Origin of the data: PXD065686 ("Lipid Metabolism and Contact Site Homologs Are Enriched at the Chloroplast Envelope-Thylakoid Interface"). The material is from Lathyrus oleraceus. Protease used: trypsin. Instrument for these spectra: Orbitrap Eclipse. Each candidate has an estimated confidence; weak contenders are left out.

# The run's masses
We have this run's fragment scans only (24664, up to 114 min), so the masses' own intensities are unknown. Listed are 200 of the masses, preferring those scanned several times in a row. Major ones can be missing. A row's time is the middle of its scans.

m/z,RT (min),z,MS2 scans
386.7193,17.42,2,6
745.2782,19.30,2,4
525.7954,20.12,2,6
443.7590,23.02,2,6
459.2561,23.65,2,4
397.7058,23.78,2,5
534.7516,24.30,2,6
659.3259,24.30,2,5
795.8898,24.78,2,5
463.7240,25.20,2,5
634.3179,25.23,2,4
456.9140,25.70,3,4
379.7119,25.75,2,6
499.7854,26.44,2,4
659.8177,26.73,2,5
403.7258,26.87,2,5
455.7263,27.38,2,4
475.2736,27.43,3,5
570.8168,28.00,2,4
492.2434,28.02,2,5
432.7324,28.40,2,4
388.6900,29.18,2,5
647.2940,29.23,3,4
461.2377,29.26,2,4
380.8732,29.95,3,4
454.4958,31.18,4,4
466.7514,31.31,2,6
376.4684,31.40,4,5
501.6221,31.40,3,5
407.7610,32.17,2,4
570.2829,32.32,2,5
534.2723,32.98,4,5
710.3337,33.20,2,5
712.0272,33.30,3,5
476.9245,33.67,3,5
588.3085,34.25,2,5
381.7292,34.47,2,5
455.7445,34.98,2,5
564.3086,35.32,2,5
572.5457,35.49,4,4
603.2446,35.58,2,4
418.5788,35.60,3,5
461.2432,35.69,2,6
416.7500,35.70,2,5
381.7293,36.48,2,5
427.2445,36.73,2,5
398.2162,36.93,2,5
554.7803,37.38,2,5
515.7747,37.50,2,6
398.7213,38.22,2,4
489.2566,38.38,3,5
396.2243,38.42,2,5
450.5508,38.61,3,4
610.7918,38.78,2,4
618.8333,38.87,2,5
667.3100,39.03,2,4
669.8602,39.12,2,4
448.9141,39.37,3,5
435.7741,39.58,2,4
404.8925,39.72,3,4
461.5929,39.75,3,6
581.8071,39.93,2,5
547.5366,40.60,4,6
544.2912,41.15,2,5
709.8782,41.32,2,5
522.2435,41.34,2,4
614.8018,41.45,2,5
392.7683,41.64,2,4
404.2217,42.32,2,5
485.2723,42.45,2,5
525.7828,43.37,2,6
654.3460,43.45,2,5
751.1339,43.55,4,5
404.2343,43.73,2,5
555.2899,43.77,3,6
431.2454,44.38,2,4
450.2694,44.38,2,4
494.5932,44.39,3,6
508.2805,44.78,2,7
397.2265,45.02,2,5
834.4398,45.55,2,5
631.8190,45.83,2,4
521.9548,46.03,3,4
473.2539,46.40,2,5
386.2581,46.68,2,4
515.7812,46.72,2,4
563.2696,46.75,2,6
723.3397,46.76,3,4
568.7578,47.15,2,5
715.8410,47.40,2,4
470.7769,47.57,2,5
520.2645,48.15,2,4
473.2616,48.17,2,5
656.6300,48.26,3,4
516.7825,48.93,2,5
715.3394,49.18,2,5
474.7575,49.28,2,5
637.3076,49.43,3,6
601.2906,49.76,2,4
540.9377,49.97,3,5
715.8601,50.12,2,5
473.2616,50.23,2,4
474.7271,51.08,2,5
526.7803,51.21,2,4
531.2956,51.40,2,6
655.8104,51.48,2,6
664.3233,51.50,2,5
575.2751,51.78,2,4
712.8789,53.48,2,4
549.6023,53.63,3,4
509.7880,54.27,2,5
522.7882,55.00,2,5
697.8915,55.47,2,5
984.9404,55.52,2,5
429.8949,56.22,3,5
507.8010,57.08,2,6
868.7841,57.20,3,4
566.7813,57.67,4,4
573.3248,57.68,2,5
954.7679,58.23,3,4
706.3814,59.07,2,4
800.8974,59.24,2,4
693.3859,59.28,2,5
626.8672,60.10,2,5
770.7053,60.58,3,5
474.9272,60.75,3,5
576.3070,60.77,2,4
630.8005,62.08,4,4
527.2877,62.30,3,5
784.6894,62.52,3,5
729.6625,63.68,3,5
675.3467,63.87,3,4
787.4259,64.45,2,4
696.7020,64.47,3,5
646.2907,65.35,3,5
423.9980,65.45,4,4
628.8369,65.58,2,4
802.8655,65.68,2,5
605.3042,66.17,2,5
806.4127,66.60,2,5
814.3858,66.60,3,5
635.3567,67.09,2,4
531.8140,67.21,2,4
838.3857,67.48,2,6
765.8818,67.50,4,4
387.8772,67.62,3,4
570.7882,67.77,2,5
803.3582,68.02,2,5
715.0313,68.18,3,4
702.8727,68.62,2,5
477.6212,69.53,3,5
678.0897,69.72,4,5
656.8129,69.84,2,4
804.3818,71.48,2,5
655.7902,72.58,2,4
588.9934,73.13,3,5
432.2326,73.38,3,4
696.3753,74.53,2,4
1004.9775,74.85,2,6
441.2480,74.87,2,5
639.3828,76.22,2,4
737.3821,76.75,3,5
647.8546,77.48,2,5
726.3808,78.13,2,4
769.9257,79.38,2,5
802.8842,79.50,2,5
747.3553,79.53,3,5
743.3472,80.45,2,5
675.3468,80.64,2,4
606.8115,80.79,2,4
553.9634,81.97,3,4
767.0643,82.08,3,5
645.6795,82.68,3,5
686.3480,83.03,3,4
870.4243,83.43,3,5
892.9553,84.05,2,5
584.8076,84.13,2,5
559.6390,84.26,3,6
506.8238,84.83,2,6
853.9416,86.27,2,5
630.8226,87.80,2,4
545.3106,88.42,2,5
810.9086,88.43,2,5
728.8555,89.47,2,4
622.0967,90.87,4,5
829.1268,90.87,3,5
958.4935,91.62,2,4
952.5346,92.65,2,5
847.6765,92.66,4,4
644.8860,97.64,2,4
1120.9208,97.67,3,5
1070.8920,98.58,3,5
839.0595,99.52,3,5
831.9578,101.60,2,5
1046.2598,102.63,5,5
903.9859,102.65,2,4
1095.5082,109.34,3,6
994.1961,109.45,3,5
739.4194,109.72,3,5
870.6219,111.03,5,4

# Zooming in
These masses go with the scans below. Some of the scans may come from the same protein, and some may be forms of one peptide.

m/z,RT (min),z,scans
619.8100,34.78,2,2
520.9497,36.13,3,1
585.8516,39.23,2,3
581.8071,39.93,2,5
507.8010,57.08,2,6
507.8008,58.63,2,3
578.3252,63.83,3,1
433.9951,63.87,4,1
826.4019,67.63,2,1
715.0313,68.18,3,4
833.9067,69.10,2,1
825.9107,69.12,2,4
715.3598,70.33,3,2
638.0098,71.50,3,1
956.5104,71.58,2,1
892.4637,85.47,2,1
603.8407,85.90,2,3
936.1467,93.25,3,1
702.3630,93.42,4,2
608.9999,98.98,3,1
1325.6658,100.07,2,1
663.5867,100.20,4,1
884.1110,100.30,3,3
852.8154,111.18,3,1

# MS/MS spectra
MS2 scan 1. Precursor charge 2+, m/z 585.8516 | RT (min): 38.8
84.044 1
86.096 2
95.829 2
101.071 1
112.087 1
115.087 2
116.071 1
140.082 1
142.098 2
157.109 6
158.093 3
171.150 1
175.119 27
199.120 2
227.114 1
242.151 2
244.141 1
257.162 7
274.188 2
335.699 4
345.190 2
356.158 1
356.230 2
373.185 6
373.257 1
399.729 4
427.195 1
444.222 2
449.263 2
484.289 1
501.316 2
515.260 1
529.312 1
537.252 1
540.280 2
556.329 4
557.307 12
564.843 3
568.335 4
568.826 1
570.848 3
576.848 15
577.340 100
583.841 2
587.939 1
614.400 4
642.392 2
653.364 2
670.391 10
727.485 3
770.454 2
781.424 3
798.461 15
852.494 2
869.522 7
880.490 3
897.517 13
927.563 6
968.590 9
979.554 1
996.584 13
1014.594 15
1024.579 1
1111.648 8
Sequence: RSEALLQVVR
Match confidence: almost certain
Runners-up: nothing close
Protein: Translocase of chloroplast 34 (TOC34, Q41009)
Labelled peaks: y1 +R 175.119, y2 +V 274.188, y3 +V 373.257, y4 +Q 501.316, y5 +L 614.400, y6 +L 727.485, y8 +EA 927.563, y9 +S 1014.594, b2 +RS 244.141, b3 +E 373.185, b4 +A 444.222, b5 +L 557.307, b6 +L 670.391, b6(2+) 335.699, b7(2+) +Q 399.729, b8 +V 897.517, b8(2+) 449.263, b9 +V 996.584, y1-18 157.109, y1-17 158.093, y2-17 257.162, y3-17 356.230, y4-17 484.289, b2-17 227.114, b3-17 356.158, b4-17 427.195, b5-17 540.280, b6-17 653.364, b7-17 781.424, b8-17 880.490, b9-17 979.554, a3 345.190, a5 529.312, a6 642.392, a8 869.522, a9 968.590, parent-18(2+) 576.848, parent-17(2+) 577.340, LQ internal 242.151, imm. E-18 84.044, imm. L/I 86.096, imm. Q 101.071, imm. R-17 112.087

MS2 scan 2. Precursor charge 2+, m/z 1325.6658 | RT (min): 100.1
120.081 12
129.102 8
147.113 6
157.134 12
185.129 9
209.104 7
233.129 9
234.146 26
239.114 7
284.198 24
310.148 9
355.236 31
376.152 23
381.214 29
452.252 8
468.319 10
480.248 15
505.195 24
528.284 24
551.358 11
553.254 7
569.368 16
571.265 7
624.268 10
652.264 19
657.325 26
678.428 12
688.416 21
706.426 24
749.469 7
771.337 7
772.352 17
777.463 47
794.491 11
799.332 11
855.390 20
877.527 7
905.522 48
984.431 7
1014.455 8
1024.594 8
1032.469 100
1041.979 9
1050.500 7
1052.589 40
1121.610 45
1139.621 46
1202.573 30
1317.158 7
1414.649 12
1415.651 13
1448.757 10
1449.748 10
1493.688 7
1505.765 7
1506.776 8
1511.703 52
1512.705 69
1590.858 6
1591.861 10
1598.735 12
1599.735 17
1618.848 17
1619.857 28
Sequence: AIVALTHAQFSPPDGLPYDEFFSK
Match confidence: almost certain
Runners-up: nothing close
Protein: Translocase of chloroplast 34 (TOC34, Q41009)
Labelled peaks: y1 +K 147.113, y2 +S 234.146, y3 +F 381.214, y4 +F 528.284, y5 +E 657.325, y6 +D 772.352, y8 +PY 1032.469, y10 +GL 1202.573, y12 +PD 1414.649, y13 +P 1511.703, y14 +S 1598.735, b2 +AI 185.129, b3 +V 284.198, b4 +A 355.236, b5 +L 468.319, b6 +T 569.368, b7 +H 706.426, b8 +A 777.463, b9 +Q 905.522, b10 +F 1052.589, b11 +S 1139.621, b14 +PPD 1448.757, b15 +G 1505.765, b16 +L 1618.848, y1-18 129.102, y8-18 1014.455, y13-18 1493.688, b6-18 551.358, b7-18 688.416, b11-18 1121.610, a2 157.134, a7 678.428, a8 749.469, a9 877.527, a10 1024.594, a16 1590.858, parent-17(2+) 1317.158, HA internal 209.104, TH internal 239.114, PYD internal 376.152, PPDGL internal 480.248, PYDE internal 505.195, PYDEF internal 652.264, PYDEFF internal 799.332, imm. F 120.081, y12+i 1415.651, b14+i 1449.748, b15+i 1506.776, y13+i 1512.705, a16+i 1591.861, y14+i 1599.735, b16+i 1619.857

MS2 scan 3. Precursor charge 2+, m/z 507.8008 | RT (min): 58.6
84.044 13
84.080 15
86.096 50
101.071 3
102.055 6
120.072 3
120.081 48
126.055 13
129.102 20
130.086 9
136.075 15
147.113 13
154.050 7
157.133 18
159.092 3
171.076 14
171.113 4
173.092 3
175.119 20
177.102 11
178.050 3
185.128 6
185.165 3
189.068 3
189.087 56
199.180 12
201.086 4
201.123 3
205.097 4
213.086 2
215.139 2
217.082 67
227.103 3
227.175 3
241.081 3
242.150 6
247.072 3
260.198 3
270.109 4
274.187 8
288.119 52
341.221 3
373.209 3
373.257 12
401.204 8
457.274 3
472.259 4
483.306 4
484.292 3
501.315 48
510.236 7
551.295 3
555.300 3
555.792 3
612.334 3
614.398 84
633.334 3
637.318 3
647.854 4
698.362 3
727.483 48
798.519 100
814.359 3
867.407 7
Compared with scan 1, the neutral mass is about 156.10 Da lighter. The peaks in common include that scan's y1, y2, y3, y4, y5 and y6. Shifted by that mass: scan 1's b3 to 217.082 (b2 here), b4 to 288.119 (b3 here), b5 to 401.204 (b4 here).
Sequence: SEALLQVVR
Match confidence: almost certain
Runners-up: nothing close
Protein: Translocase of chloroplast 34 (TOC34, Q41009)
Labelled peaks: y1 +R 175.119, y2 +V 274.187, y3 +V 373.257, y4 +Q 501.315, y5 +L 614.398, y6 +L 727.483, y7 +A 798.519, b2 +SE 217.082, b3 +A 288.119, b4 +L 401.204, y4-18 483.306, y4-17 484.292, b3-18 270.109, a2 189.087, a4 373.209, AL-28 internal 157.133, EA-28 internal 173.092, AL internal 185.128, LL-28 internal 199.180, EA internal 201.086, LL internal 227.175, LQ internal 242.150, LQV internal 341.221, imm. E-18 84.044, imm. L/I 86.096, imm. Q 101.071, imm. E 102.055

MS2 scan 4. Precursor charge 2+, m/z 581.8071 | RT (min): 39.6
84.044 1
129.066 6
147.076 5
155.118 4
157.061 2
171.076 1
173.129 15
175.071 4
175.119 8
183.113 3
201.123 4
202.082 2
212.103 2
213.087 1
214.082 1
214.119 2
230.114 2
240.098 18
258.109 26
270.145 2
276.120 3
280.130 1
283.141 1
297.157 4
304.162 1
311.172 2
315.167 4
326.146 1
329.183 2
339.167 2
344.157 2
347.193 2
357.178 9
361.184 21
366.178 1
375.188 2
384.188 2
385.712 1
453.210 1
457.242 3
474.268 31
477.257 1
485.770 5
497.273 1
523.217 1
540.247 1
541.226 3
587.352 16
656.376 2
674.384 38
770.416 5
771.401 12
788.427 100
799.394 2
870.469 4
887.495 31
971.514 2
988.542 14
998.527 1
Sequence: SSTVNSIIGER
Match confidence: almost certain
Runners-up: nothing close
Protein: Translocase of chloroplast 34 (TOC34, Q41009)
Labelled peaks: y1 +R 175.119, y2 +E 304.162, y3 +G 361.184, y4 +I 474.268, y5 +I 587.352, y6 +S 674.384, y7 +N 788.427, y8 +V 887.495, y9 +T 988.542, b2 +SS 175.071, b3 +T 276.120, b4 +V 375.188, y3-17 344.157, y4-17 457.242, y6-18 656.376, y6-17(2+) 329.183, y7-18 770.416, y7-17 771.401, y7-18(2+) 385.712, y8-17 870.469, y9-17 971.514, y9-18(2+) 485.770, b2-18 157.061, b3-18 258.109, b4-18 357.178, a2 147.076, a4 347.193, TV-28 internal 173.129, TV-18 internal 183.113, TV internal 201.123, NS internal 202.082, VN internal 214.119, TVN-18 internal 297.157, TVN internal 315.167, imm. E-18 84.044

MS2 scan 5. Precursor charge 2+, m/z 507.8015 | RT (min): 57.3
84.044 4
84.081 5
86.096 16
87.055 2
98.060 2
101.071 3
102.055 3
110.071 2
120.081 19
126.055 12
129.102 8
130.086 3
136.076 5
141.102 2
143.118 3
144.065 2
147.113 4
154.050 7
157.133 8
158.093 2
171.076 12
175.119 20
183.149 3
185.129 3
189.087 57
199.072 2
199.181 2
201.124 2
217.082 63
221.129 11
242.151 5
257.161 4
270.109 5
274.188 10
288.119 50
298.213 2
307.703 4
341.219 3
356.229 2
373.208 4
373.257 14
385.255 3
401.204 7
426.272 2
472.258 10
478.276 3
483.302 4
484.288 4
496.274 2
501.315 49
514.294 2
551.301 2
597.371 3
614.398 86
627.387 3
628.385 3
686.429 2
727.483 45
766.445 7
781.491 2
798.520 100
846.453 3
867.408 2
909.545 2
Same precursor as scan 3. Shared peaks include scan 3's b4, y1, y2, y3, y4, y5, y6 and y7.
Sequence: SEALLQVVR
Match confidence: almost certain
Runners-up: nothing close
Protein: Translocase of chloroplast 34 (TOC34, Q41009)
Labelled peaks: y1 +R 175.119, y2 +V 274.188, y3 +V 373.257, y4 +Q 501.315, y5 +L 614.398, y5(2+) 307.703, y6 +L 727.483, y7 +A 798.520, b2 +SE 217.082, b3 +A 288.119, b4 +L 401.204, y1-17 158.093, y2-17 257.161, y3-17 356.229, y4-18 483.302, y4-17 484.288, y5-17 597.371, y7-17 781.491, y8-18 909.545, b2-18 199.072, b3-18 270.109, b5-18 496.274, a2 189.087, a4 373.208, AL-28 internal 157.133, AL internal 185.129, LQ internal 242.151, ALL internal 298.213, LQV internal 341.219, ALLQ internal 426.272, imm. E-18 84.044, imm. L/I 86.096, imm. Q 101.071, imm. E 102.055

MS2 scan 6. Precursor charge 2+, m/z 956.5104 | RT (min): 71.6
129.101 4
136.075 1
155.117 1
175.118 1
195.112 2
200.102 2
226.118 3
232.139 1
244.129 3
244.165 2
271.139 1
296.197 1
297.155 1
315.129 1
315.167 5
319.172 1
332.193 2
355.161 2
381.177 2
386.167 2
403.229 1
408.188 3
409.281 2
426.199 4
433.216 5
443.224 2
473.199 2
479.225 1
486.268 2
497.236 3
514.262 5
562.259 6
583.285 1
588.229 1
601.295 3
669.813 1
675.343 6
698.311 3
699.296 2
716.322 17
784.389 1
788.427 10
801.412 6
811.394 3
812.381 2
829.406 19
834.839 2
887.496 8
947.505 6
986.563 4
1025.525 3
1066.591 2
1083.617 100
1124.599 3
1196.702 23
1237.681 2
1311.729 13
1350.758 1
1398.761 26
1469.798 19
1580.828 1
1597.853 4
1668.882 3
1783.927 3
Sequence: KDAQASDIPVVLIENSGR
Match confidence: almost certain
Runners-up: nothing close
Protein: Translocase of chloroplast 34 (TOC34, Q41009)
Labelled peaks: y1 +R 175.118, y2 +G 232.139, y3 +S 319.172, y4 +N 433.216, y5 +E 562.259, y6 +I 675.343, y7 +L 788.427, y8 +V 887.496, y9 +V 986.563, y10 +P 1083.617, y11 +I 1196.702, y12 +D 1311.729, y13 +S 1398.761, y14 +A 1469.798, y15 +Q 1597.853, y16 +A 1668.882, y17 +D 1783.927, b2 +KD 244.129, b3 +A 315.167, b4 +Q 443.224, b5 +A 514.262, b6 +S 601.295, b7 +D 716.322, b8 +I 829.406, b10 +PV 1025.525, b11 +V 1124.599, b12 +L 1237.681, b13 +I 1350.758, y10-17 1066.591, y15-17 1580.828, b2-18 226.118, b3-18 297.155, b4-17 426.199, b5-17 497.236, b6-18 583.285, b7-18 698.311, b7-17 699.296, b8-18 811.394, b8-17 812.381, a5 486.268, a8 801.412, parent-18(2+) 947.505, AQ internal 200.102, AQA internal 271.139, PVV internal 296.197, DAQ internal 315.129, DAQA internal 386.167, IPVV internal 409.281

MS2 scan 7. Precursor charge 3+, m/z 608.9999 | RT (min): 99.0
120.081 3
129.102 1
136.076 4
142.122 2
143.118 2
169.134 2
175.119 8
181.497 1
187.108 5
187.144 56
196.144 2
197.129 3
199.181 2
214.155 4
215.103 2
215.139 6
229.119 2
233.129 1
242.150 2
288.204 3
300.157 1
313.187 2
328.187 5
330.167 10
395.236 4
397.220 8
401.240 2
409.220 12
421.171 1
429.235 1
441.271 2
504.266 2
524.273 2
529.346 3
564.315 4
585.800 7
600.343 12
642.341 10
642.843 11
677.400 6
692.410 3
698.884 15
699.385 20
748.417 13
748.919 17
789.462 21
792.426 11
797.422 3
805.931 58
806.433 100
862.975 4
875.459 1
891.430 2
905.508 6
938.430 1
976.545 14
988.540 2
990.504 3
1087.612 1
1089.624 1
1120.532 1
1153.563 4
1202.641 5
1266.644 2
Sequence: TIDVLLYVDRLDAYR
Match confidence: almost certain
Runners-up: nothing close
Protein: Translocase of chloroplast 34 (TOC34, Q41009)
Labelled peaks: y1 +R 175.119, y3 +AY 409.220, y6(2+) +RLD 397.220, y8(2+) +VD 504.266, y9(2+) +Y 585.800, y10(2+) +L 642.341, y11(2+) +L 698.884, y12(2+) +V 748.417, y13(2+) +D 805.931, b2 +TI 215.139, b3 +D 330.167, b4 +V 429.235, y7-17 891.430, y8-17 990.504, y9-17 1153.563, y10-17 1266.644, y13-17(2+) 797.422, b2-18 197.129, a2 187.144, a4 401.240, DV-28 internal 187.108, DV internal 215.103, ID internal 229.119, LDA internal 300.157, IDV internal 328.187, IDVL internal 441.271, imm. Y 136.076, y10(2+)+i 642.843, y11(2+)+i 699.385, y12(2+)+i 748.919, y13(2+)+i 806.433
Another precursor seems to contribute: QLALDIFELR [z=2] - b2 242.150, y2 288.204, b3 313.187, y4 564.315, y5 677.400, y6 792.426, y7 905.508, y8 976.545, y9 1089.624

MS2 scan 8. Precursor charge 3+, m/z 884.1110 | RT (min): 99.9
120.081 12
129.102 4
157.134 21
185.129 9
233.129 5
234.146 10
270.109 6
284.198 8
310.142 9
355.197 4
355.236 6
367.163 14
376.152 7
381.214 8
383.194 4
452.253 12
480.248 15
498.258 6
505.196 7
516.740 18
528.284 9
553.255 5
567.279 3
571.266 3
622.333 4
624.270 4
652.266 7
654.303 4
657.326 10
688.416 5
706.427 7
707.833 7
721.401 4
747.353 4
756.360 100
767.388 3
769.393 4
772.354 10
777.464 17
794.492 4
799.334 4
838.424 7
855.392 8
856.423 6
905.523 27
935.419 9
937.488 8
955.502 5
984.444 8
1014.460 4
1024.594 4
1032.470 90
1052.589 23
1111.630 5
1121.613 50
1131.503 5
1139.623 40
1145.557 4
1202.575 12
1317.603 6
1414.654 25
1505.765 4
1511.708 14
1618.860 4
The same neutral mass as scan 2, in a different charge state and at about the same time. The peaks in common include that scan's y3, y4, y5, y6, y8, y10, y12 and y13.
Sequence: AIVALTHAQFSPPDGLPYDEFFSK
Match confidence: almost certain
Runners-up: nothing close
Protein: Translocase of chloroplast 34 (TOC34, Q41009)
Labelled peaks: y2 +SK 234.146, y3 +F 381.214, y4 +F 528.284, y5 +E 657.326, y6 +D 772.354, y7 +Y 935.419, y8 +P 1032.470, y8(2+) 516.740, y9 +L 1145.557, y10 +G 1202.575, y11 +D 1317.603, y12 +P 1414.654, y12(2+) 707.833, y13 +P 1511.708, y13(2+) 756.360, b2 +AI 185.129, b3 +V 284.198, b4 +A 355.236, b7 +LTH 706.427, b8 +A 777.464, b9 +Q 905.523, b10 +F 1052.589, b11 +S 1139.623, b16 1618.860, y1-18 129.102, y8-18 1014.460, y13-18(2+) 747.353, b7-18 688.416, b11-18 1121.613, a2 157.134, a10 1024.594, a11 1111.630, PDG internal 270.109, PPD internal 310.142, PPDG internal 367.163, PYD internal 376.152, PDGL internal 383.194, PPDGL internal 480.248, PYDE internal 505.196, PYDEF internal 652.266, PYDEFF internal 799.334, imm. F 120.081

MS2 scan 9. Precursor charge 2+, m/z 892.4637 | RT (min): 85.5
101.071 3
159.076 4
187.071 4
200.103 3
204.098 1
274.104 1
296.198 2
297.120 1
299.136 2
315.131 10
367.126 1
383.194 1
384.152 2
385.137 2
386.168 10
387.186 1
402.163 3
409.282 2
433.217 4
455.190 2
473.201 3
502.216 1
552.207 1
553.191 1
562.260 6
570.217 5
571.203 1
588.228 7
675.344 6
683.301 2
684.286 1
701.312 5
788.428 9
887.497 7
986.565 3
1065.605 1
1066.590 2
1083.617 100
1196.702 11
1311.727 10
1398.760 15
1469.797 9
Against scan 6, this peptide measures about 128.09 Da lighter. The peaks in common include scan 6's y7, y8, y9, y10, y11, y12, y13 and y14. Moved by the same mass: scan 6's b3 to 187.071 (b2 here), b4 to 315.131 (b3 here), b5 to 386.168 (b4 here), b6 to 473.201 (b5 here), b7 to 588.228 (b6 here).
Sequence: DAQASDIPVVLIENSGR
Match confidence: almost certain
Runners-up: nothing close
Protein: Translocase of chloroplast 34 (TOC34, Q41009)
Labelled peaks: y4 433.217, y5 +E 562.260, y6 +I 675.344, y7 +L 788.428, y8 +V 887.497, y9 +V 986.565, y10 +P 1083.617, y11 +I 1196.702, y12 +D 1311.727, y13 +S 1398.760, y14 +A 1469.797, b2 +DA 187.071, b3 +Q 315.131, b4 +A 386.168, b5 +S 473.201, b6 +D 588.228, b7 +I 701.312, y10-18 1065.605, y10-17 1066.590, b3-18 297.120, b5-18 455.190, b6-18 570.217, b6-17 571.203, b7-18 683.301, b7-17 684.286, a2 159.076, AQ internal 200.103, ASD internal 274.104, PVV internal 296.198, ASDI internal 387.186, QASD internal 402.163, IPVV internal 409.282, imm. Q 101.071

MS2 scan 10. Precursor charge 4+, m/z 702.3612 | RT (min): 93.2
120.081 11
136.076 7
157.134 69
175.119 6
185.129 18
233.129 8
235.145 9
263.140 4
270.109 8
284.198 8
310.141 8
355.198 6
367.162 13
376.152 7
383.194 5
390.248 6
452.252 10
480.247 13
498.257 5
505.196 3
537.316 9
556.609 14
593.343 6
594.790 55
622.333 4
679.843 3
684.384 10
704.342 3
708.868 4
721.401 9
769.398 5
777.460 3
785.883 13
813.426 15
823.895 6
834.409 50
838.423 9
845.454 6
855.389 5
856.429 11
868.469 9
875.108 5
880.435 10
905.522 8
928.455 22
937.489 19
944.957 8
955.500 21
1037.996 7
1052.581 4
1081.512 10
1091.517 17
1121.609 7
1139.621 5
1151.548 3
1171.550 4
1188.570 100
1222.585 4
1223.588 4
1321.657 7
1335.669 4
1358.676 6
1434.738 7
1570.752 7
Compared with scan 2, this peptide measures about 156.10 Da heavier. Recurring here: that scan's b2, b3, b8, b9 and b11. Shifted by that mass: that scan's y2 to 390.248 (y3 here), y3 to 537.316 (y4 here), y4 to 684.384 (y5 here), y5 to 813.426 (y6 here), y6 to 928.455 (y7 here).
Sequence: AIVALTHAQFSPPDGLPYDEFFSKR
Match confidence: almost certain
Runners-up: nothing close
Protein: Translocase of chloroplast 34 (TOC34, Q41009)
Labelled peaks: y1 +R 175.119, y3 +SK 390.248, y4 +F 537.316, y5 +F 684.384, y6 +E 813.426, y7 +D 928.455, y8 +Y 1091.517, y9 +P 1188.570, y9(2+) 594.790, y11 +GL 1358.676, y11(2+) 679.843, y13 +PD 1570.752, y13(2+) 785.883, y14(2+) +P 834.409, y14(3+) 556.609, b2 +AI 185.129, b3 +V 284.198, b8 777.460, b9 +Q 905.522, b11 +FS 1139.621, y9-17 1171.550, b11-18 1121.609, a2 157.134, PDG internal 270.109, PPD internal 310.141, PPDG internal 367.162, PYD internal 376.152, PDGL internal 383.194, PPDGL internal 480.247, PYDE internal 505.196, imm. F 120.081, imm. Y 136.076

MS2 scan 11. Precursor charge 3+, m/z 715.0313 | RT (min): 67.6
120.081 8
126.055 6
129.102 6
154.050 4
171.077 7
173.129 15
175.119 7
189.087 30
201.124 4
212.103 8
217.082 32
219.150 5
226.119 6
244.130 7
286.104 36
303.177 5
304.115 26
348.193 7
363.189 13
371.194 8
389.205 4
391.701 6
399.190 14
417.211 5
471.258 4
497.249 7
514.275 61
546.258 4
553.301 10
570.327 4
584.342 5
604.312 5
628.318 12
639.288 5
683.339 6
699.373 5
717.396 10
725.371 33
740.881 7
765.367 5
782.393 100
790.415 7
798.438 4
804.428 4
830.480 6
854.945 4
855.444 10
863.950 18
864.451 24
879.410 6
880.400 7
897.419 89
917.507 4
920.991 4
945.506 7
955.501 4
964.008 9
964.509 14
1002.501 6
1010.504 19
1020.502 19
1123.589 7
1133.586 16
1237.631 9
Sequence: SESIFVDKNLIDGPNPNQR
Match confidence: almost certain
Runners-up: nothing close
Protein: Translocase of chloroplast 34 (TOC34, Q41009)
Labelled peaks: y1 +R 175.119, y2 +Q 303.177, y4 +PN 514.275, y5 +N 628.318, y6 +P 725.371, y6(2+) 363.189, y7 +G 782.393, y7(2+) 391.701, y8 +D 897.419, y9 +I 1010.504, y10 +L 1123.589, y11 +N 1237.631, y13(2+) +DK 740.881, y14(2+) +V 790.415, y17(2+) +SIF 964.008, b2 +SE 217.082, b3 +S 304.115, b9 1020.502, b10 +L 1133.586, y4-17 497.249, y7-17 765.367, y8-18 879.410, y8-17 880.400, y15-17(2+) 855.444, y17-17(2+) 955.501, b3-18 286.104, b4-18 399.190, b5-18 546.258, b9-18 1002.501, a2 189.087, SI-28 internal 173.129, SI internal 201.124, PN internal 212.103, DK internal 244.130, SIF internal 348.193, DKNL internal 471.258, imm. F 120.081, y17(2+)+i 964.509

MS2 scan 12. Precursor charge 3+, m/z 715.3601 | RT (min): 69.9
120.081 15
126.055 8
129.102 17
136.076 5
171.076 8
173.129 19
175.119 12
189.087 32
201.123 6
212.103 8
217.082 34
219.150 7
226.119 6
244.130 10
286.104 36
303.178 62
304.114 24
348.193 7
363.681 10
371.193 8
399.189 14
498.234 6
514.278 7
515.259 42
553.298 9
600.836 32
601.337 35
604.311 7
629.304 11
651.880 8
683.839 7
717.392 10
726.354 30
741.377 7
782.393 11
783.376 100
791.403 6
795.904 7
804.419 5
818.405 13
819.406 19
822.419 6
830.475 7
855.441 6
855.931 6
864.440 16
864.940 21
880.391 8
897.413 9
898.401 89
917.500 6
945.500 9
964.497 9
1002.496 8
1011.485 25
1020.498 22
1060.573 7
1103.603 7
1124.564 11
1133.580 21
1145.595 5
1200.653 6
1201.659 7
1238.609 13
Against scan 11, this peptide measures about 0.99 Da heavier. Shared peaks include scan 11's b2, b3, b9, b10, y1 and y2. Shifted by that mass, divided by the ion's charge: scan 11's y4 to 515.259, y5 to 629.304, y6 to 726.354, y6(2+) to 363.681, y7 to 783.376.
Sequence: SESIFVDKNLIDGPNPN[Deamidated]QR
Match confidence: highly likely
Runners-up: nothing close
Protein: Translocase of chloroplast 34 (TOC34, Q41009)
Labelled peaks: y1 +R 175.119, y2 +Q 303.178, y4 +PN[Deamidated] 515.259, y5 +N 629.304, y6 +P 726.354, y6(2+) 363.681, y7 +G 783.376, y8 +D 898.401, y9 +I 1011.485, y10 +L 1124.564, y11 +N 1238.609, y13(2+) +DK 741.377, y15(2+) +FV 864.440, y17(2+) +SI 964.497, b2 +SE 217.082, b3 +S 304.114, b9 1020.498, b10 +L 1133.580, y4-17 498.234, y8-18 880.391, y14-17(2+) 782.393, y15-18(2+) 855.441, y15-17(2+) 855.931, b3-18 286.104, b4-18 399.189, b9-18 1002.496, a2 189.087, SI-28 internal 173.129, SI internal 201.123, PN internal 212.103, DK internal 244.130, SIF internal 348.193, imm. F 120.081, y15(2+)+i 864.940

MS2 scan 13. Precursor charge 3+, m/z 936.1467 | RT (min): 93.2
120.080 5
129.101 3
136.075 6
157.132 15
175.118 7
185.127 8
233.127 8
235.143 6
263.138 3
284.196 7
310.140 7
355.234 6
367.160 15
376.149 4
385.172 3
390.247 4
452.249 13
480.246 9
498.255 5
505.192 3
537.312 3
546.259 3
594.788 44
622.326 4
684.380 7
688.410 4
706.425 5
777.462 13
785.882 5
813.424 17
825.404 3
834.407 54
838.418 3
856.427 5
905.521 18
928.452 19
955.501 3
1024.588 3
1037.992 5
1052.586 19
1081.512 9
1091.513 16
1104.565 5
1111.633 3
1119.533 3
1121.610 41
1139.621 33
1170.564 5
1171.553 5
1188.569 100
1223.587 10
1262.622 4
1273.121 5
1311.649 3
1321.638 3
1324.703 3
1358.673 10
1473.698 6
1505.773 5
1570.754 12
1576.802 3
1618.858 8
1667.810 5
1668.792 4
Same neutral mass as scan 10, at another charge and at about the same time. Shared peaks include scan 10's y7, y8, y9, y9(2+), y11, y13, y13(2+) and y14(2+).
Sequence: AIVALTHAQFSPPDGLPYDEFFSKR
Match confidence: almost certain
Runners-up: nothing close
Protein: Translocase of chloroplast 34 (TOC34, Q41009)
Labelled peaks: y1 +R 175.118, y3 +SK 390.247, y4 +F 537.312, y5 +F 684.380, y6 +E 813.424, y7 +D 928.452, y8 +Y 1091.513, y8(2+) 546.259, y9 +P 1188.569, y9(2+) 594.788, y11 +GL 1358.673, y12 +D 1473.698, y13 +P 1570.754, y13(2+) 785.882, y14 +P 1667.810, y14(2+) 834.407, y19(2+) 1119.533, y23(2+) 1311.649, b2 +AI 185.127, b3 +V 284.196, b4 +A 355.234, b7 +LTH 706.425, b8 +A 777.462, b9 +Q 905.521, b10 +F 1052.586, b11 +S 1139.621, b15 1505.773, b16 +L 1618.858, y9-18 1170.564, y14-18(2+) 825.404, b7-18 688.410, b11-18 1121.610, a2 157.132, a10 1024.588, PPD internal 310.140, PPDG internal 367.160, PYD internal 376.149, PPDGL internal 480.246, PYDE internal 505.192, imm. F 120.080, imm. Y 136.075

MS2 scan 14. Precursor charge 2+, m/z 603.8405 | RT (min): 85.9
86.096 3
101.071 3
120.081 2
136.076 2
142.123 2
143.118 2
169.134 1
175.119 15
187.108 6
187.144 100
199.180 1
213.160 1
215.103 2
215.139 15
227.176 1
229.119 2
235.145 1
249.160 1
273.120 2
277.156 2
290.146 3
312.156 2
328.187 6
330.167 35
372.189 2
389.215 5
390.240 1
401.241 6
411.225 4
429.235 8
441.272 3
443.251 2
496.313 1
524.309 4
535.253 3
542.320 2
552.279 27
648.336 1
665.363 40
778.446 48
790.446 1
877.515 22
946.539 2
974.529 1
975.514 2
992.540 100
Against scan 7, the neutral mass is about 618.31 Da lighter. Recurring here: that scan's b2, b3, b4 and y1.
Sequence: TIDVLLYVDR
Match confidence: almost certain
Runners-up: nothing close
Protein: Translocase of chloroplast 34 (TOC34, Q41009)
Labelled peaks: y1 +R 175.119, y2 +D 290.146, y3 +V 389.215, y4 +Y 552.279, y5 +L 665.363, y6 +L 778.446, y7 +V 877.515, y8 +D 992.540, b2 +TI 215.139, b3 +D 330.167, b4 +V 429.235, b5 +L 542.320, y2-17 273.120, y3-17 372.189, y4-17 535.253, y5-17 648.336, y8-18 974.529, y8-17 975.514, b3-18 312.156, b4-18 411.225, b5-18 524.309, a2 187.144, a4 401.241, DV-28 internal 187.108, LL-28 internal 199.180, VL internal 213.160, DV internal 215.103, LL internal 227.176, ID internal 229.119, LY-28 internal 249.160, LY internal 277.156, IDV internal 328.187, LLY internal 390.240, IDVL internal 441.272, imm. L/I 86.096, imm. Y 136.076

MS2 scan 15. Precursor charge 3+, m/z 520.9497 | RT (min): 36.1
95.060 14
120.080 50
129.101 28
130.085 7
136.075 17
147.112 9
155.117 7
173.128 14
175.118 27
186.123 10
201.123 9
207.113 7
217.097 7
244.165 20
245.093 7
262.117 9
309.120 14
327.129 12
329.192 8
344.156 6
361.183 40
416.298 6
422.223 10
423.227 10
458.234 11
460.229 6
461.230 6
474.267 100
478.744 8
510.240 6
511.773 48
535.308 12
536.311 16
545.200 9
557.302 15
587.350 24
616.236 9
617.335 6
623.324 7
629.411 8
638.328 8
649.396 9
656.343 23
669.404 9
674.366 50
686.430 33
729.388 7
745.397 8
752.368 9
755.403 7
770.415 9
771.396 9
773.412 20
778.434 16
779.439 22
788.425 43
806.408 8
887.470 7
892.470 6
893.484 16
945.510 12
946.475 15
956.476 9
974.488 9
Compared with scan 4, this peptide measures about 398.23 Da heavier. Recurring here: that scan's y1, y3, y4, y5 and y7. Shifted by that mass: scan 4's b4 to 773.412 (b9 here).
Sequence: GGVGKSSTVNSIIGER
Match confidence: highly likely
Runners-up: nothing close
Protein: Translocase of chloroplast 34 (TOC34, Q41009)
Labelled peaks: y1 +R 175.118, y3 +GE 361.183, y4 +I 474.267, y5 +I 587.350, y7 +NS 788.425, y13(2+) 674.366, b9 773.412, b11 +NS 974.488, y3-17 344.156, y7-18 770.415, y7-17 771.396, b9-18 755.403, b11-18 956.476, b11-18(2+) 478.744, a3 186.123

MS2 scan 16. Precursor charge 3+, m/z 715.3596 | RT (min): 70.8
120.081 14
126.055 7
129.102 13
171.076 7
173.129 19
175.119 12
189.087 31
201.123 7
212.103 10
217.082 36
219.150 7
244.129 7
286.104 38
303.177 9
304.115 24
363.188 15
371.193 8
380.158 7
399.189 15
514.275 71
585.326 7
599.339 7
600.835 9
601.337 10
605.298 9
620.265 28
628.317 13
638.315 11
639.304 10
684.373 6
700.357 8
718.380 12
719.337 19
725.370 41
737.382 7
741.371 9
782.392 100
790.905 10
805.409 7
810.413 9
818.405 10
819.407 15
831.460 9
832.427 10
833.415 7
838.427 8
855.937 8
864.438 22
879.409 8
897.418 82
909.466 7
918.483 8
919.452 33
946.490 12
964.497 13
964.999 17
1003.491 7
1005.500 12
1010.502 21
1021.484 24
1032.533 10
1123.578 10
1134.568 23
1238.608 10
Same precursor as scan 12. A modification may sit on another residue here, which would move the fragments between the two sites. Recurring here: that scan's b2, b3, y1, y2, y11, y13(2+) and y17(2+).
Sequence: SESIFVDKN[Deamidated]LIDGPNPNQR
Match confidence: almost certain
Runners-up: nothing close
Protein: Translocase of chloroplast 34 (TOC34, Q41009)
Labelled peaks: y1 +R 175.119, y2 +Q 303.177, y4 +PN 514.275, y5 +N 628.317, y6 +P 725.370, y6(2+) 363.188, y7 +G 782.392, y8 +D 897.418, y9 +I 1010.502, y10 +L 1123.578, y11 +N[Deamidated] 1238.608, y13(2+) +DK 741.371, y14(2+) +V 790.905, y17(2+) +SIF 964.497, b2 +SE 217.082, b3 +S 304.115, b9 1021.484, b10 +L 1134.568, y8-18 879.409, b3-18 286.104, b4-18 399.189, a2 189.087, SI-28 internal 173.129, SI internal 201.123, PN internal 212.103, DK internal 244.129, imm. F 120.081, y17(2+)+i 964.999

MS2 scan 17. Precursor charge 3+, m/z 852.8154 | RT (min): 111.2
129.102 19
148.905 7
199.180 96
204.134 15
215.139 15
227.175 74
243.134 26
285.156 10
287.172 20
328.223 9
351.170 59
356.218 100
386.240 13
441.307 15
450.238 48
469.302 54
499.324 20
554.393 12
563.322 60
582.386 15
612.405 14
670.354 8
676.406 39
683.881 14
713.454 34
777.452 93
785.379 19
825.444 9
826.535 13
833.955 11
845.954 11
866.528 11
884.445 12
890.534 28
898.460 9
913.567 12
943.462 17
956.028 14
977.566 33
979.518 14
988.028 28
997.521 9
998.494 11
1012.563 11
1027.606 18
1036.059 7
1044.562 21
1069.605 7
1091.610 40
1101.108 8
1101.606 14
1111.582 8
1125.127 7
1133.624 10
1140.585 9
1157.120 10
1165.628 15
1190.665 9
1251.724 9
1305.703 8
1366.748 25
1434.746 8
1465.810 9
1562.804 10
Sequence: LLELLGNLKQEDVNSLTILVM[Oxidation]GK
Match confidence: almost certain
Runners-up: nothing close
Protein: Translocase of chloroplast 34 (TOC34, Q41009)
Labelled peaks: y2 +GK 204.134, y3 +M[Oxidation] 351.170, y4 +V 450.238, y5 +L 563.322, y6 +I 676.406, y7 +T 777.452, y8 +L 890.534, y9 +S 977.566, y10 +N 1091.610, y11 +V 1190.665, y12 +D 1305.703, y13 +E 1434.746, y14 +Q 1562.804, y15(2+) +K 845.954, y18(2+) +GNL 988.028, y19(2+) +L 1044.562, y20(2+) +L 1101.108, y21(2+) +E 1165.628, b2 +LL 227.175, b3 +E 356.218, b4 +L 469.302, b5 +L 582.386, b8 +GNL 866.528, b11 +KQE 1251.724, b12 +D 1366.748, b12(2+) 683.881, b13 +V 1465.810, b15(2+) +NS 833.955, y1-18 129.102, y3-64 287.172, y4-64 386.240, y5-64 499.324, y6-64 612.405, y7-64 713.454, y8-64 826.535, y9-64 913.567, y10-64 1027.606, y18-64(2+) 956.028, y18-17(2+) 979.518, y19-64(2+) 1012.563, y19-17(2+) 1036.059, y21-17(2+) 1157.120, b15-17(2+) 825.444, a2 199.180, a3 328.223, a4 441.307, a5 554.393, LT internal 215.139, LE internal 243.134, LGN internal 285.156, y20(2+)+i 1101.606

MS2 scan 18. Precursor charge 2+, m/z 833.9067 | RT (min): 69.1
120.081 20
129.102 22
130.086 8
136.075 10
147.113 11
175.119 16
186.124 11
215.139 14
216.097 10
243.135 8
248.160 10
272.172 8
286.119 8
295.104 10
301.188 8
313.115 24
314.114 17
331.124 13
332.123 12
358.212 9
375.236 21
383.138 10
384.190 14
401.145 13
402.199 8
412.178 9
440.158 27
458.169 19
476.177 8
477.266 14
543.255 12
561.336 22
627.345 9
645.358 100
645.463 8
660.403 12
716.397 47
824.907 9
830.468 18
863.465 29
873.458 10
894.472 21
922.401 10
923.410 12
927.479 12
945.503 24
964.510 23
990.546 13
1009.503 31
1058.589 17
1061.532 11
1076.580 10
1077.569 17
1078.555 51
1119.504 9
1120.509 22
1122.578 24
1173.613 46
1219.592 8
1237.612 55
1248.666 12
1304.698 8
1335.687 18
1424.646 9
Sequence: EW[Oxidation]SGINTFAPATQTK
Match confidence: more likely than not
Runners-up: nothing close
Protein: Translocase of chloroplast 34 (TOC34, Q41009), if the peptide is right
Labelled peaks: y1 +K 147.113, y2 +T 248.160, y4 +TQ 477.266, y6 +PA 645.358, y7 +A 716.397, y8 +F 863.465, y9 +T 964.510, y10 +N 1078.555, y12 +GI 1248.666, y13 +S 1335.687, b2 +EW[Oxidation] 332.123, b4 +SG 476.177, b10 1119.504, y1-18 129.102, y1-17 130.086, y3-18 358.212, y6-18 627.345, y10-17 1061.532, y11-18 1173.613, b2-18 314.114, b3-18 401.145, b4-18 458.169, parent-18(2+) 824.907, NT internal 216.097, ATQT internal 402.199, imm. F 120.081

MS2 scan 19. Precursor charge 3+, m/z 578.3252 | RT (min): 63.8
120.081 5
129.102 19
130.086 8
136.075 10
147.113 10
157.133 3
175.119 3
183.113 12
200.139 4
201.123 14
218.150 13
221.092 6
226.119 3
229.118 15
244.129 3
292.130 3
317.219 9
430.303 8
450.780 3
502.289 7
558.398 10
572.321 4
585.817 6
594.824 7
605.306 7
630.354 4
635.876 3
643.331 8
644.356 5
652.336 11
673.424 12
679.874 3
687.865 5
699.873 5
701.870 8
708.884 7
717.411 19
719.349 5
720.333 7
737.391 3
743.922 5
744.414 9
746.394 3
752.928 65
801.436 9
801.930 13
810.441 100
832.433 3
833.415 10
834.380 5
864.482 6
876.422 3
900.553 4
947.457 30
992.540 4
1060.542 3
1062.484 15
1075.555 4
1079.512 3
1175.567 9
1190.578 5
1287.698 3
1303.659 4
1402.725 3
Sequence: LDAYRVDNLDKLVAK
Match confidence: almost certain
Runners-up: nothing close
Protein: Translocase of chloroplast 34 (TOC34, Q41009)
Labelled peaks: y1 +K 147.113, y2 +A 218.150, y3 +V 317.219, y4 +L 430.303, y5 +K 558.398, y6 +D 673.424, y8 +NL 900.553, y8(2+) 450.780, y11(2+) +RVD 635.876, y12(2+) +Y 717.411, y13(2+) +A 752.928, y13(3+) 502.289, y14(2+) +D 810.441, b2 +LD 229.118, b7 833.415, b8 +N 947.457, b9 +L 1060.542, b10 +D 1175.567, b11 +K 1303.659, b11(2+) 652.336, b12(2+) +L 708.884, y1-18 129.102, y1-17 130.086, y2-18 200.139, y13-18(2+) 743.922, y13-17(2+) 744.414, y14-18(2+) 801.436, y14-17(2+) 801.930, b11-18(2+) 643.331, b12-18(2+) 699.873, a2 201.123, parent-18(3+) 572.321, DK internal 244.129, imm. Y 136.075

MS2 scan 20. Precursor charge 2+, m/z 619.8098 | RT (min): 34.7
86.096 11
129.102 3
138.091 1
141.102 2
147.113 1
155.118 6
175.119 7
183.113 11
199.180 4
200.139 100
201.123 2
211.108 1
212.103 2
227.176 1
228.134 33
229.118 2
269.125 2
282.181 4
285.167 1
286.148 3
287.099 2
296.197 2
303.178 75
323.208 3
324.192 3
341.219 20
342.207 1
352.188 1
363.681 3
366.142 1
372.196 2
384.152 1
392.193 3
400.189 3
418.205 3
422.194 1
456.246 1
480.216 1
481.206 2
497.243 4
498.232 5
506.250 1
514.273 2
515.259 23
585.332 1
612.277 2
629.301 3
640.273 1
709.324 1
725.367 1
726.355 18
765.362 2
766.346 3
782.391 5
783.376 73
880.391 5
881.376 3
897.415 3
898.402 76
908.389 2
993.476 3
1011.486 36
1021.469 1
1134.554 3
Relative to scan 12, the neutral mass is about 905.45 Da lighter. The peaks in common include scan 12's y2, y4, y5, y6, y6(2+), y7, y8 and y9. Moved by the same mass: that scan's b10 to 228.134 (b2 here).
Sequence: NLIDGPNPN[Deamidated]QR
Match confidence: almost certain
Runners-up: nothing close
Protein: Translocase of chloroplast 34 (TOC34, Q41009)
Labelled peaks: y1 +R 175.119, y2 +Q 303.178, y3 +N[Deamidated] 418.205, y4 +P 515.259, y5 +N 629.301, y6 +P 726.355, y6(2+) 363.681, y7 +G 783.376, y7(2+) 392.193, y8 +D 898.402, y9 +I 1011.486, y9(2+) 506.250, b2 +NL 228.134, b3 +I 341.219, b4 +D 456.246, y2-18 285.167, y2-17 286.148, y4-17 498.232, y5-17 612.277, y6-17 709.324, y7-17 766.346, y8-18 880.391, y8-17 881.376, y9-18 993.476, y9-18(2+) 497.243, b2-17 211.108, b3-18 323.208, b3-17 324.192, a2 200.139, LI-28 internal 199.180, ID-28 internal 201.123, PN internal 212.103, LI internal 227.176, ID internal 229.118, GPN internal 269.125, DGPN internal 384.152, imm. L/I 86.096

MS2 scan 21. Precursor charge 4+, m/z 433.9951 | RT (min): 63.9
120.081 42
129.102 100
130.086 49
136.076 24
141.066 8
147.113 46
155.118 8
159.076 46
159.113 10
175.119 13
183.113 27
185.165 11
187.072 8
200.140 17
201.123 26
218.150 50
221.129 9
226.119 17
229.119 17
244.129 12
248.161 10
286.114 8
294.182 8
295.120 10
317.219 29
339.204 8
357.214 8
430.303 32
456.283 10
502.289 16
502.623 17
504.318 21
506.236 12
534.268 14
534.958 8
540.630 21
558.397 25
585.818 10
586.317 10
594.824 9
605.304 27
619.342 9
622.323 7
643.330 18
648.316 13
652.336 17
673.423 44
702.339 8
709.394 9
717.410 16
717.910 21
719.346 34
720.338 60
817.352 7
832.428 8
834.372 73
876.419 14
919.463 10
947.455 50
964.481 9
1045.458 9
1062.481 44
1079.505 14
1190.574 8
Same neutral mass as scan 19, at another charge and at about the same time. The peaks in common include scan 19's y1, y2, y3, y4, y5, y6, y12(2+) and y13(3+).
Sequence: LDAYRVDNLDKLVAK
Match confidence: almost certain
Runners-up: nothing close
Protein: Translocase of chloroplast 34 (TOC34, Q41009)
Labelled peaks: y1 +K 147.113, y2 +A 218.150, y3 +V 317.219, y3(2+) 159.113, y4 +L 430.303, y5 +K 558.397, y6 +D 673.423, y12(2+) 717.410, y13(3+) +A 502.289, y14(3+) +D 540.630, b2 +LD 229.119, b8 947.455, b11(2+) +LDK 652.336, y1-18 129.102, y1-17 130.086, y2-18 200.140, b11-18(2+) 643.330, a2 201.123, a8 919.463, LDK internal 357.214, DKLV internal 456.283, DAYR internal 506.236, YRVD internal 534.268, imm. Y 136.076, y13(3+)+i 502.623, y12(2+)+i 717.910

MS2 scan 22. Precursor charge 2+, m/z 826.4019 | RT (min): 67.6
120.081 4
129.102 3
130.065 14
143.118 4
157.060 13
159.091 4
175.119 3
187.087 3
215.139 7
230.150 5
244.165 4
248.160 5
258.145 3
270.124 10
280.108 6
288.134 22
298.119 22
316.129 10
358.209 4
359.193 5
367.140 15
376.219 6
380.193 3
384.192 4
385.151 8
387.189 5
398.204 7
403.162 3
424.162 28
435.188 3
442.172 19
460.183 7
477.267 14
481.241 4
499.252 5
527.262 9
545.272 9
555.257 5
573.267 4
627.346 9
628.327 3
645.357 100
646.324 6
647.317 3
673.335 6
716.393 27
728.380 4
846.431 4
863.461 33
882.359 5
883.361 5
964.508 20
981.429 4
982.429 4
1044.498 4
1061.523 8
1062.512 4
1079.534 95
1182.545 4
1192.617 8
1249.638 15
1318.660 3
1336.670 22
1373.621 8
Sequence: EWSGIN[Deamidated]TFAPATQTK
Match confidence: almost certain
Runners-up: nothing close
Protein: Translocase of chloroplast 34 (TOC34, Q41009)
Labelled peaks: y2 +TK 248.160, y3 +Q 376.219, y4 +T 477.267, y6 +PA 645.357, y7 +A 716.393, y8 +F 863.461, y9 +T 964.508, y10 +N[Deamidated] 1079.534, y11 +I 1192.617, y12 +G 1249.638, y13 +S 1336.670, b2 +EW 316.129, b3 +S 403.162, b4 +G 460.183, b5 +I 573.267, y1-18 129.102, y2-18 230.150, y3-18 358.209, y3-17 359.193, y6-18 627.346, y6-17 628.327, y8-17 846.431, y10-18 1061.523, y10-17 1062.512, y13-18 1318.660, b2-18 298.119, b3-18 385.151, b4-18 442.172, b5-18 555.257, a2 288.134, a5 545.272, SGI internal 258.145, GIN[Deamidated]T internal 387.189, PATQ internal 398.204, N[Deamidated]TFA internal 435.188, PATQT internal 499.252, imm. F 120.081, imm. W 159.091

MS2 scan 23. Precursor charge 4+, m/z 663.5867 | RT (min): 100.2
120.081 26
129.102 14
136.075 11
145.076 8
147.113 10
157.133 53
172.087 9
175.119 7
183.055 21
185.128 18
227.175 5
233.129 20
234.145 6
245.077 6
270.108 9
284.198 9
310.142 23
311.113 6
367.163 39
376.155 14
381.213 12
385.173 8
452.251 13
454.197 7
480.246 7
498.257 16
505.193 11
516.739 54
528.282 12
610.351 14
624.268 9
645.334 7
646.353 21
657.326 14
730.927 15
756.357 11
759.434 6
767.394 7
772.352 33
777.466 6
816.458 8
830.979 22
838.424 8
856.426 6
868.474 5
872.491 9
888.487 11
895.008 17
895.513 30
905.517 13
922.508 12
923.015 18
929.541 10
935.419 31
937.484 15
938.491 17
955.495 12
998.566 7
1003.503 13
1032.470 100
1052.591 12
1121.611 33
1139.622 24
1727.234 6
Sequence: AIVALTHAQFSPPDGLPYDEFFSK selected as M+1
Match confidence: almost certain
Runners-up: nothing close
Protein: Translocase of chloroplast 34 (TOC34, Q41009)
Labelled peaks: y1 +K 147.113, y2 +S 234.145, y3 +F 381.213, y4 +F 528.282, y5 +E 657.326, y6 +D 772.352, y7 +Y 935.419, y8 +P 1032.470, y8(2+) 516.739, y13(2+) 756.357, b2 +AI 185.128, b3 +V 284.198, b8 777.466, b9 +Q 905.517, b10 +F 1052.591, b11 +S 1139.622, y1-18 129.102, b9-17 888.487, b11-18 1121.611, a2 157.133, DE internal 245.077, PDG internal 270.108, PPD internal 310.142, PPDG internal 367.163, PPDGL internal 480.246, PYDE internal 505.193, imm. F 120.081, imm. Y 136.075

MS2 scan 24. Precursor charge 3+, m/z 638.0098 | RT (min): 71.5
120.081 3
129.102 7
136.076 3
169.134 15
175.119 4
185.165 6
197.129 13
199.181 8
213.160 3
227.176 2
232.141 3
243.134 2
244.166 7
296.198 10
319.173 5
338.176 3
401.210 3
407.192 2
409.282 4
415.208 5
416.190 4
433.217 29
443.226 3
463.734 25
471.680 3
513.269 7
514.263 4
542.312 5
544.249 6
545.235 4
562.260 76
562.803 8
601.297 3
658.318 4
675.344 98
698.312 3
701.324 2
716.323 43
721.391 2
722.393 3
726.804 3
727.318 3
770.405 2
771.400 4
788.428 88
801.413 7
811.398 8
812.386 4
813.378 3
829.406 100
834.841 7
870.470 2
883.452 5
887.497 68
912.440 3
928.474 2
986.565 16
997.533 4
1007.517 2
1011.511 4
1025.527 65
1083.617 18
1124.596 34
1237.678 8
Same neutral mass as scan 6, in a different charge state and at about the same time. Shared peaks include scan 6's y3, y4, y5, y6, y7, y8, y9 and y10.
Sequence: KDAQASDIPVVLIENSGR
Match confidence: almost certain
Runners-up: nothing close
Protein: Translocase of chloroplast 34 (TOC34, Q41009)
Labelled peaks: y1 +R 175.119, y2 +G 232.141, y3 +S 319.173, y4 +N 433.217, y5 +E 562.260, y6 +I 675.344, y6(2+) 338.176, y7 +L 788.428, y8 +V 887.497, y9 +V 986.565, y10 +P 1083.617, y10(2+) 542.312, b4 443.226, b5 +A 514.263, b6 +S 601.297, b7 +D 716.323, b8 +I 829.406, b8(2+) 415.208, b9(2+) +P 463.734, b10 +V 1025.527, b10(2+) 513.269, b11 +V 1124.596, b11(2+) 562.803, b12 +L 1237.678, y4-17 416.190, y5-18 544.249, y5-17 545.235, y6-17 658.318, y7-17 771.400, y8-17 870.470, y17-18(2+) 883.452, b7-18 698.312, b8-18 811.398, b8-17 812.386, b10-18 1007.517, a8 801.413, a10 997.533, PV-28 internal 169.134, VL-28 internal 185.165, PV internal 197.129, LI-28 internal 199.181, VL internal 213.160, LI internal 227.176, IE internal 243.134, PVV internal 296.198, IPVV internal 409.282

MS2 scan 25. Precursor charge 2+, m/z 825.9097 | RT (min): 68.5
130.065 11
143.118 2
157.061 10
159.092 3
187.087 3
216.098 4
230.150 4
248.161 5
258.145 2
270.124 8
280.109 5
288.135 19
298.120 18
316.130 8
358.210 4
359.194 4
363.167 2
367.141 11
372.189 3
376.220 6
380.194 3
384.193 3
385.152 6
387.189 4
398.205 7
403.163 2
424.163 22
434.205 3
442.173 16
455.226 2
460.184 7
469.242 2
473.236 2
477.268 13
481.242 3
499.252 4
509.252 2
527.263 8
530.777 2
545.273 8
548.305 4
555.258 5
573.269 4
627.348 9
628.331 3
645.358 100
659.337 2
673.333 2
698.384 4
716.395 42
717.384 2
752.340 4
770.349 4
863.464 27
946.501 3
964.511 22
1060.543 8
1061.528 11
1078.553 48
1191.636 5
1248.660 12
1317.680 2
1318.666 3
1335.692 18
Against scan 22, this peptide measures about 0.98 Da lighter. The peaks in common include that scan's b5, y2, y3, y4, y6, y7, y8 and y9. Moved by the same mass: scan 22's y10 to 1078.553, y11 to 1191.636, y12 to 1248.660, y13 to 1335.692.
Sequence: EWSGINTFAPATQTK
Match confidence: almost certain
Runners-up: nothing close
Protein: Translocase of chloroplast 34 (TOC34, Q41009)
Labelled peaks: y2 +TK 248.161, y3 +Q 376.220, y4 +T 477.268, y5 +A 548.305, y6 +P 645.358, y7 +A 716.395, y8 +F 863.464, y9 +T 964.511, y10 +N 1078.553, y11 +I 1191.636, y12 +G 1248.660, y13 +S 1335.692, b2 +EW 316.130, b3 +S 403.163, b4 +G 460.184, b5 +I 573.269, y2-18 230.150, y3-18 358.210, y3-17 359.194, y6-18 627.348, y6-17 628.331, y7-18 698.384, y9-18 946.501, y10-18 1060.543, y10-17 1061.528, y10-18(2+) 530.777, y13-18 1317.680, y13-17 1318.666, b2-18 298.120, b3-18 385.152, b4-18 442.173, b5-18 555.258, b7-18 770.349, a2 288.135, a5 545.273, NT internal 216.098, SGI internal 258.145, NTF internal 363.167, SGIN internal 372.189, PATQ internal 398.205, NTFA internal 434.205, PATQT internal 499.252, imm. W 159.092

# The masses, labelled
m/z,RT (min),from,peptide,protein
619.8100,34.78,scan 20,NLIDGPNPN[Deamidated]QR,TOC34
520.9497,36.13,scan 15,GGVGKSSTVNSIIGER,TOC34
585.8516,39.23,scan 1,RSEALLQVVR,TOC34
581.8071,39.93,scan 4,SSTVNSIIGER,TOC34
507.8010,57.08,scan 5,SEALLQVVR,TOC34
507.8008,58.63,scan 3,SEALLQVVR,TOC34
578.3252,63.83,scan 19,LDAYRVDNLDKLVAK,TOC34
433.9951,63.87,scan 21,LDAYRVDNLDKLVAK,TOC34
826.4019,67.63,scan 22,EWSGIN[Deamidated]TFAPATQTK,TOC34
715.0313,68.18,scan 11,SESIFVDKNLIDGPNPNQR,TOC34
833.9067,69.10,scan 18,EW[Oxidation]SGINTFAPATQTK (uncertain),"TOC34, if the peptide is right"
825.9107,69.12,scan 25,EWSGINTFAPATQTK,TOC34
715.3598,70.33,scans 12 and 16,SESIFVDKN[Deamidated]LIDGPNPNQR,TOC34
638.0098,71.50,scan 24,KDAQASDIPVVLIENSGR,TOC34
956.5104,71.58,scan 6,KDAQASDIPVVLIENSGR,TOC34
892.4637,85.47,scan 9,DAQASDIPVVLIENSGR,TOC34
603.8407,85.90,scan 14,TIDVLLYVDR,TOC34
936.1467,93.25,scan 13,AIVALTHAQFSPPDGLPYDEFFSKR,TOC34
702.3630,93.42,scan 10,AIVALTHAQFSPPDGLPYDEFFSKR,TOC34
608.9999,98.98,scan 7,TIDVLLYVDRLDAYR,TOC34
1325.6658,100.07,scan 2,AIVALTHAQFSPPDGLPYDEFFSK,TOC34
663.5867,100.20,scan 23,AIVALTHAQFSPPDGLPYDEFFSK selected as M+1,TOC34
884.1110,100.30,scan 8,AIVALTHAQFSPPDGLPYDEFFSK,TOC34
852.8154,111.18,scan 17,LLELLGNLKQEDVNSLTILVM[Oxidation]GK,TOC34

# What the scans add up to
- Scans 1, 2, 3, 4, 5, 6, 7, 8, 9, 10, 11, 12, 13, 14, 15, 16, 17, 19, 20, 21, 22, 23, 24 and 25: 15 peptides of Translocase of chloroplast 34 (TOC34, Q41009). These scans cover residues 10-63, 119-143, 157-190, 197-214 and 247-265 of its 310 residues. Scan 18 may belong here too.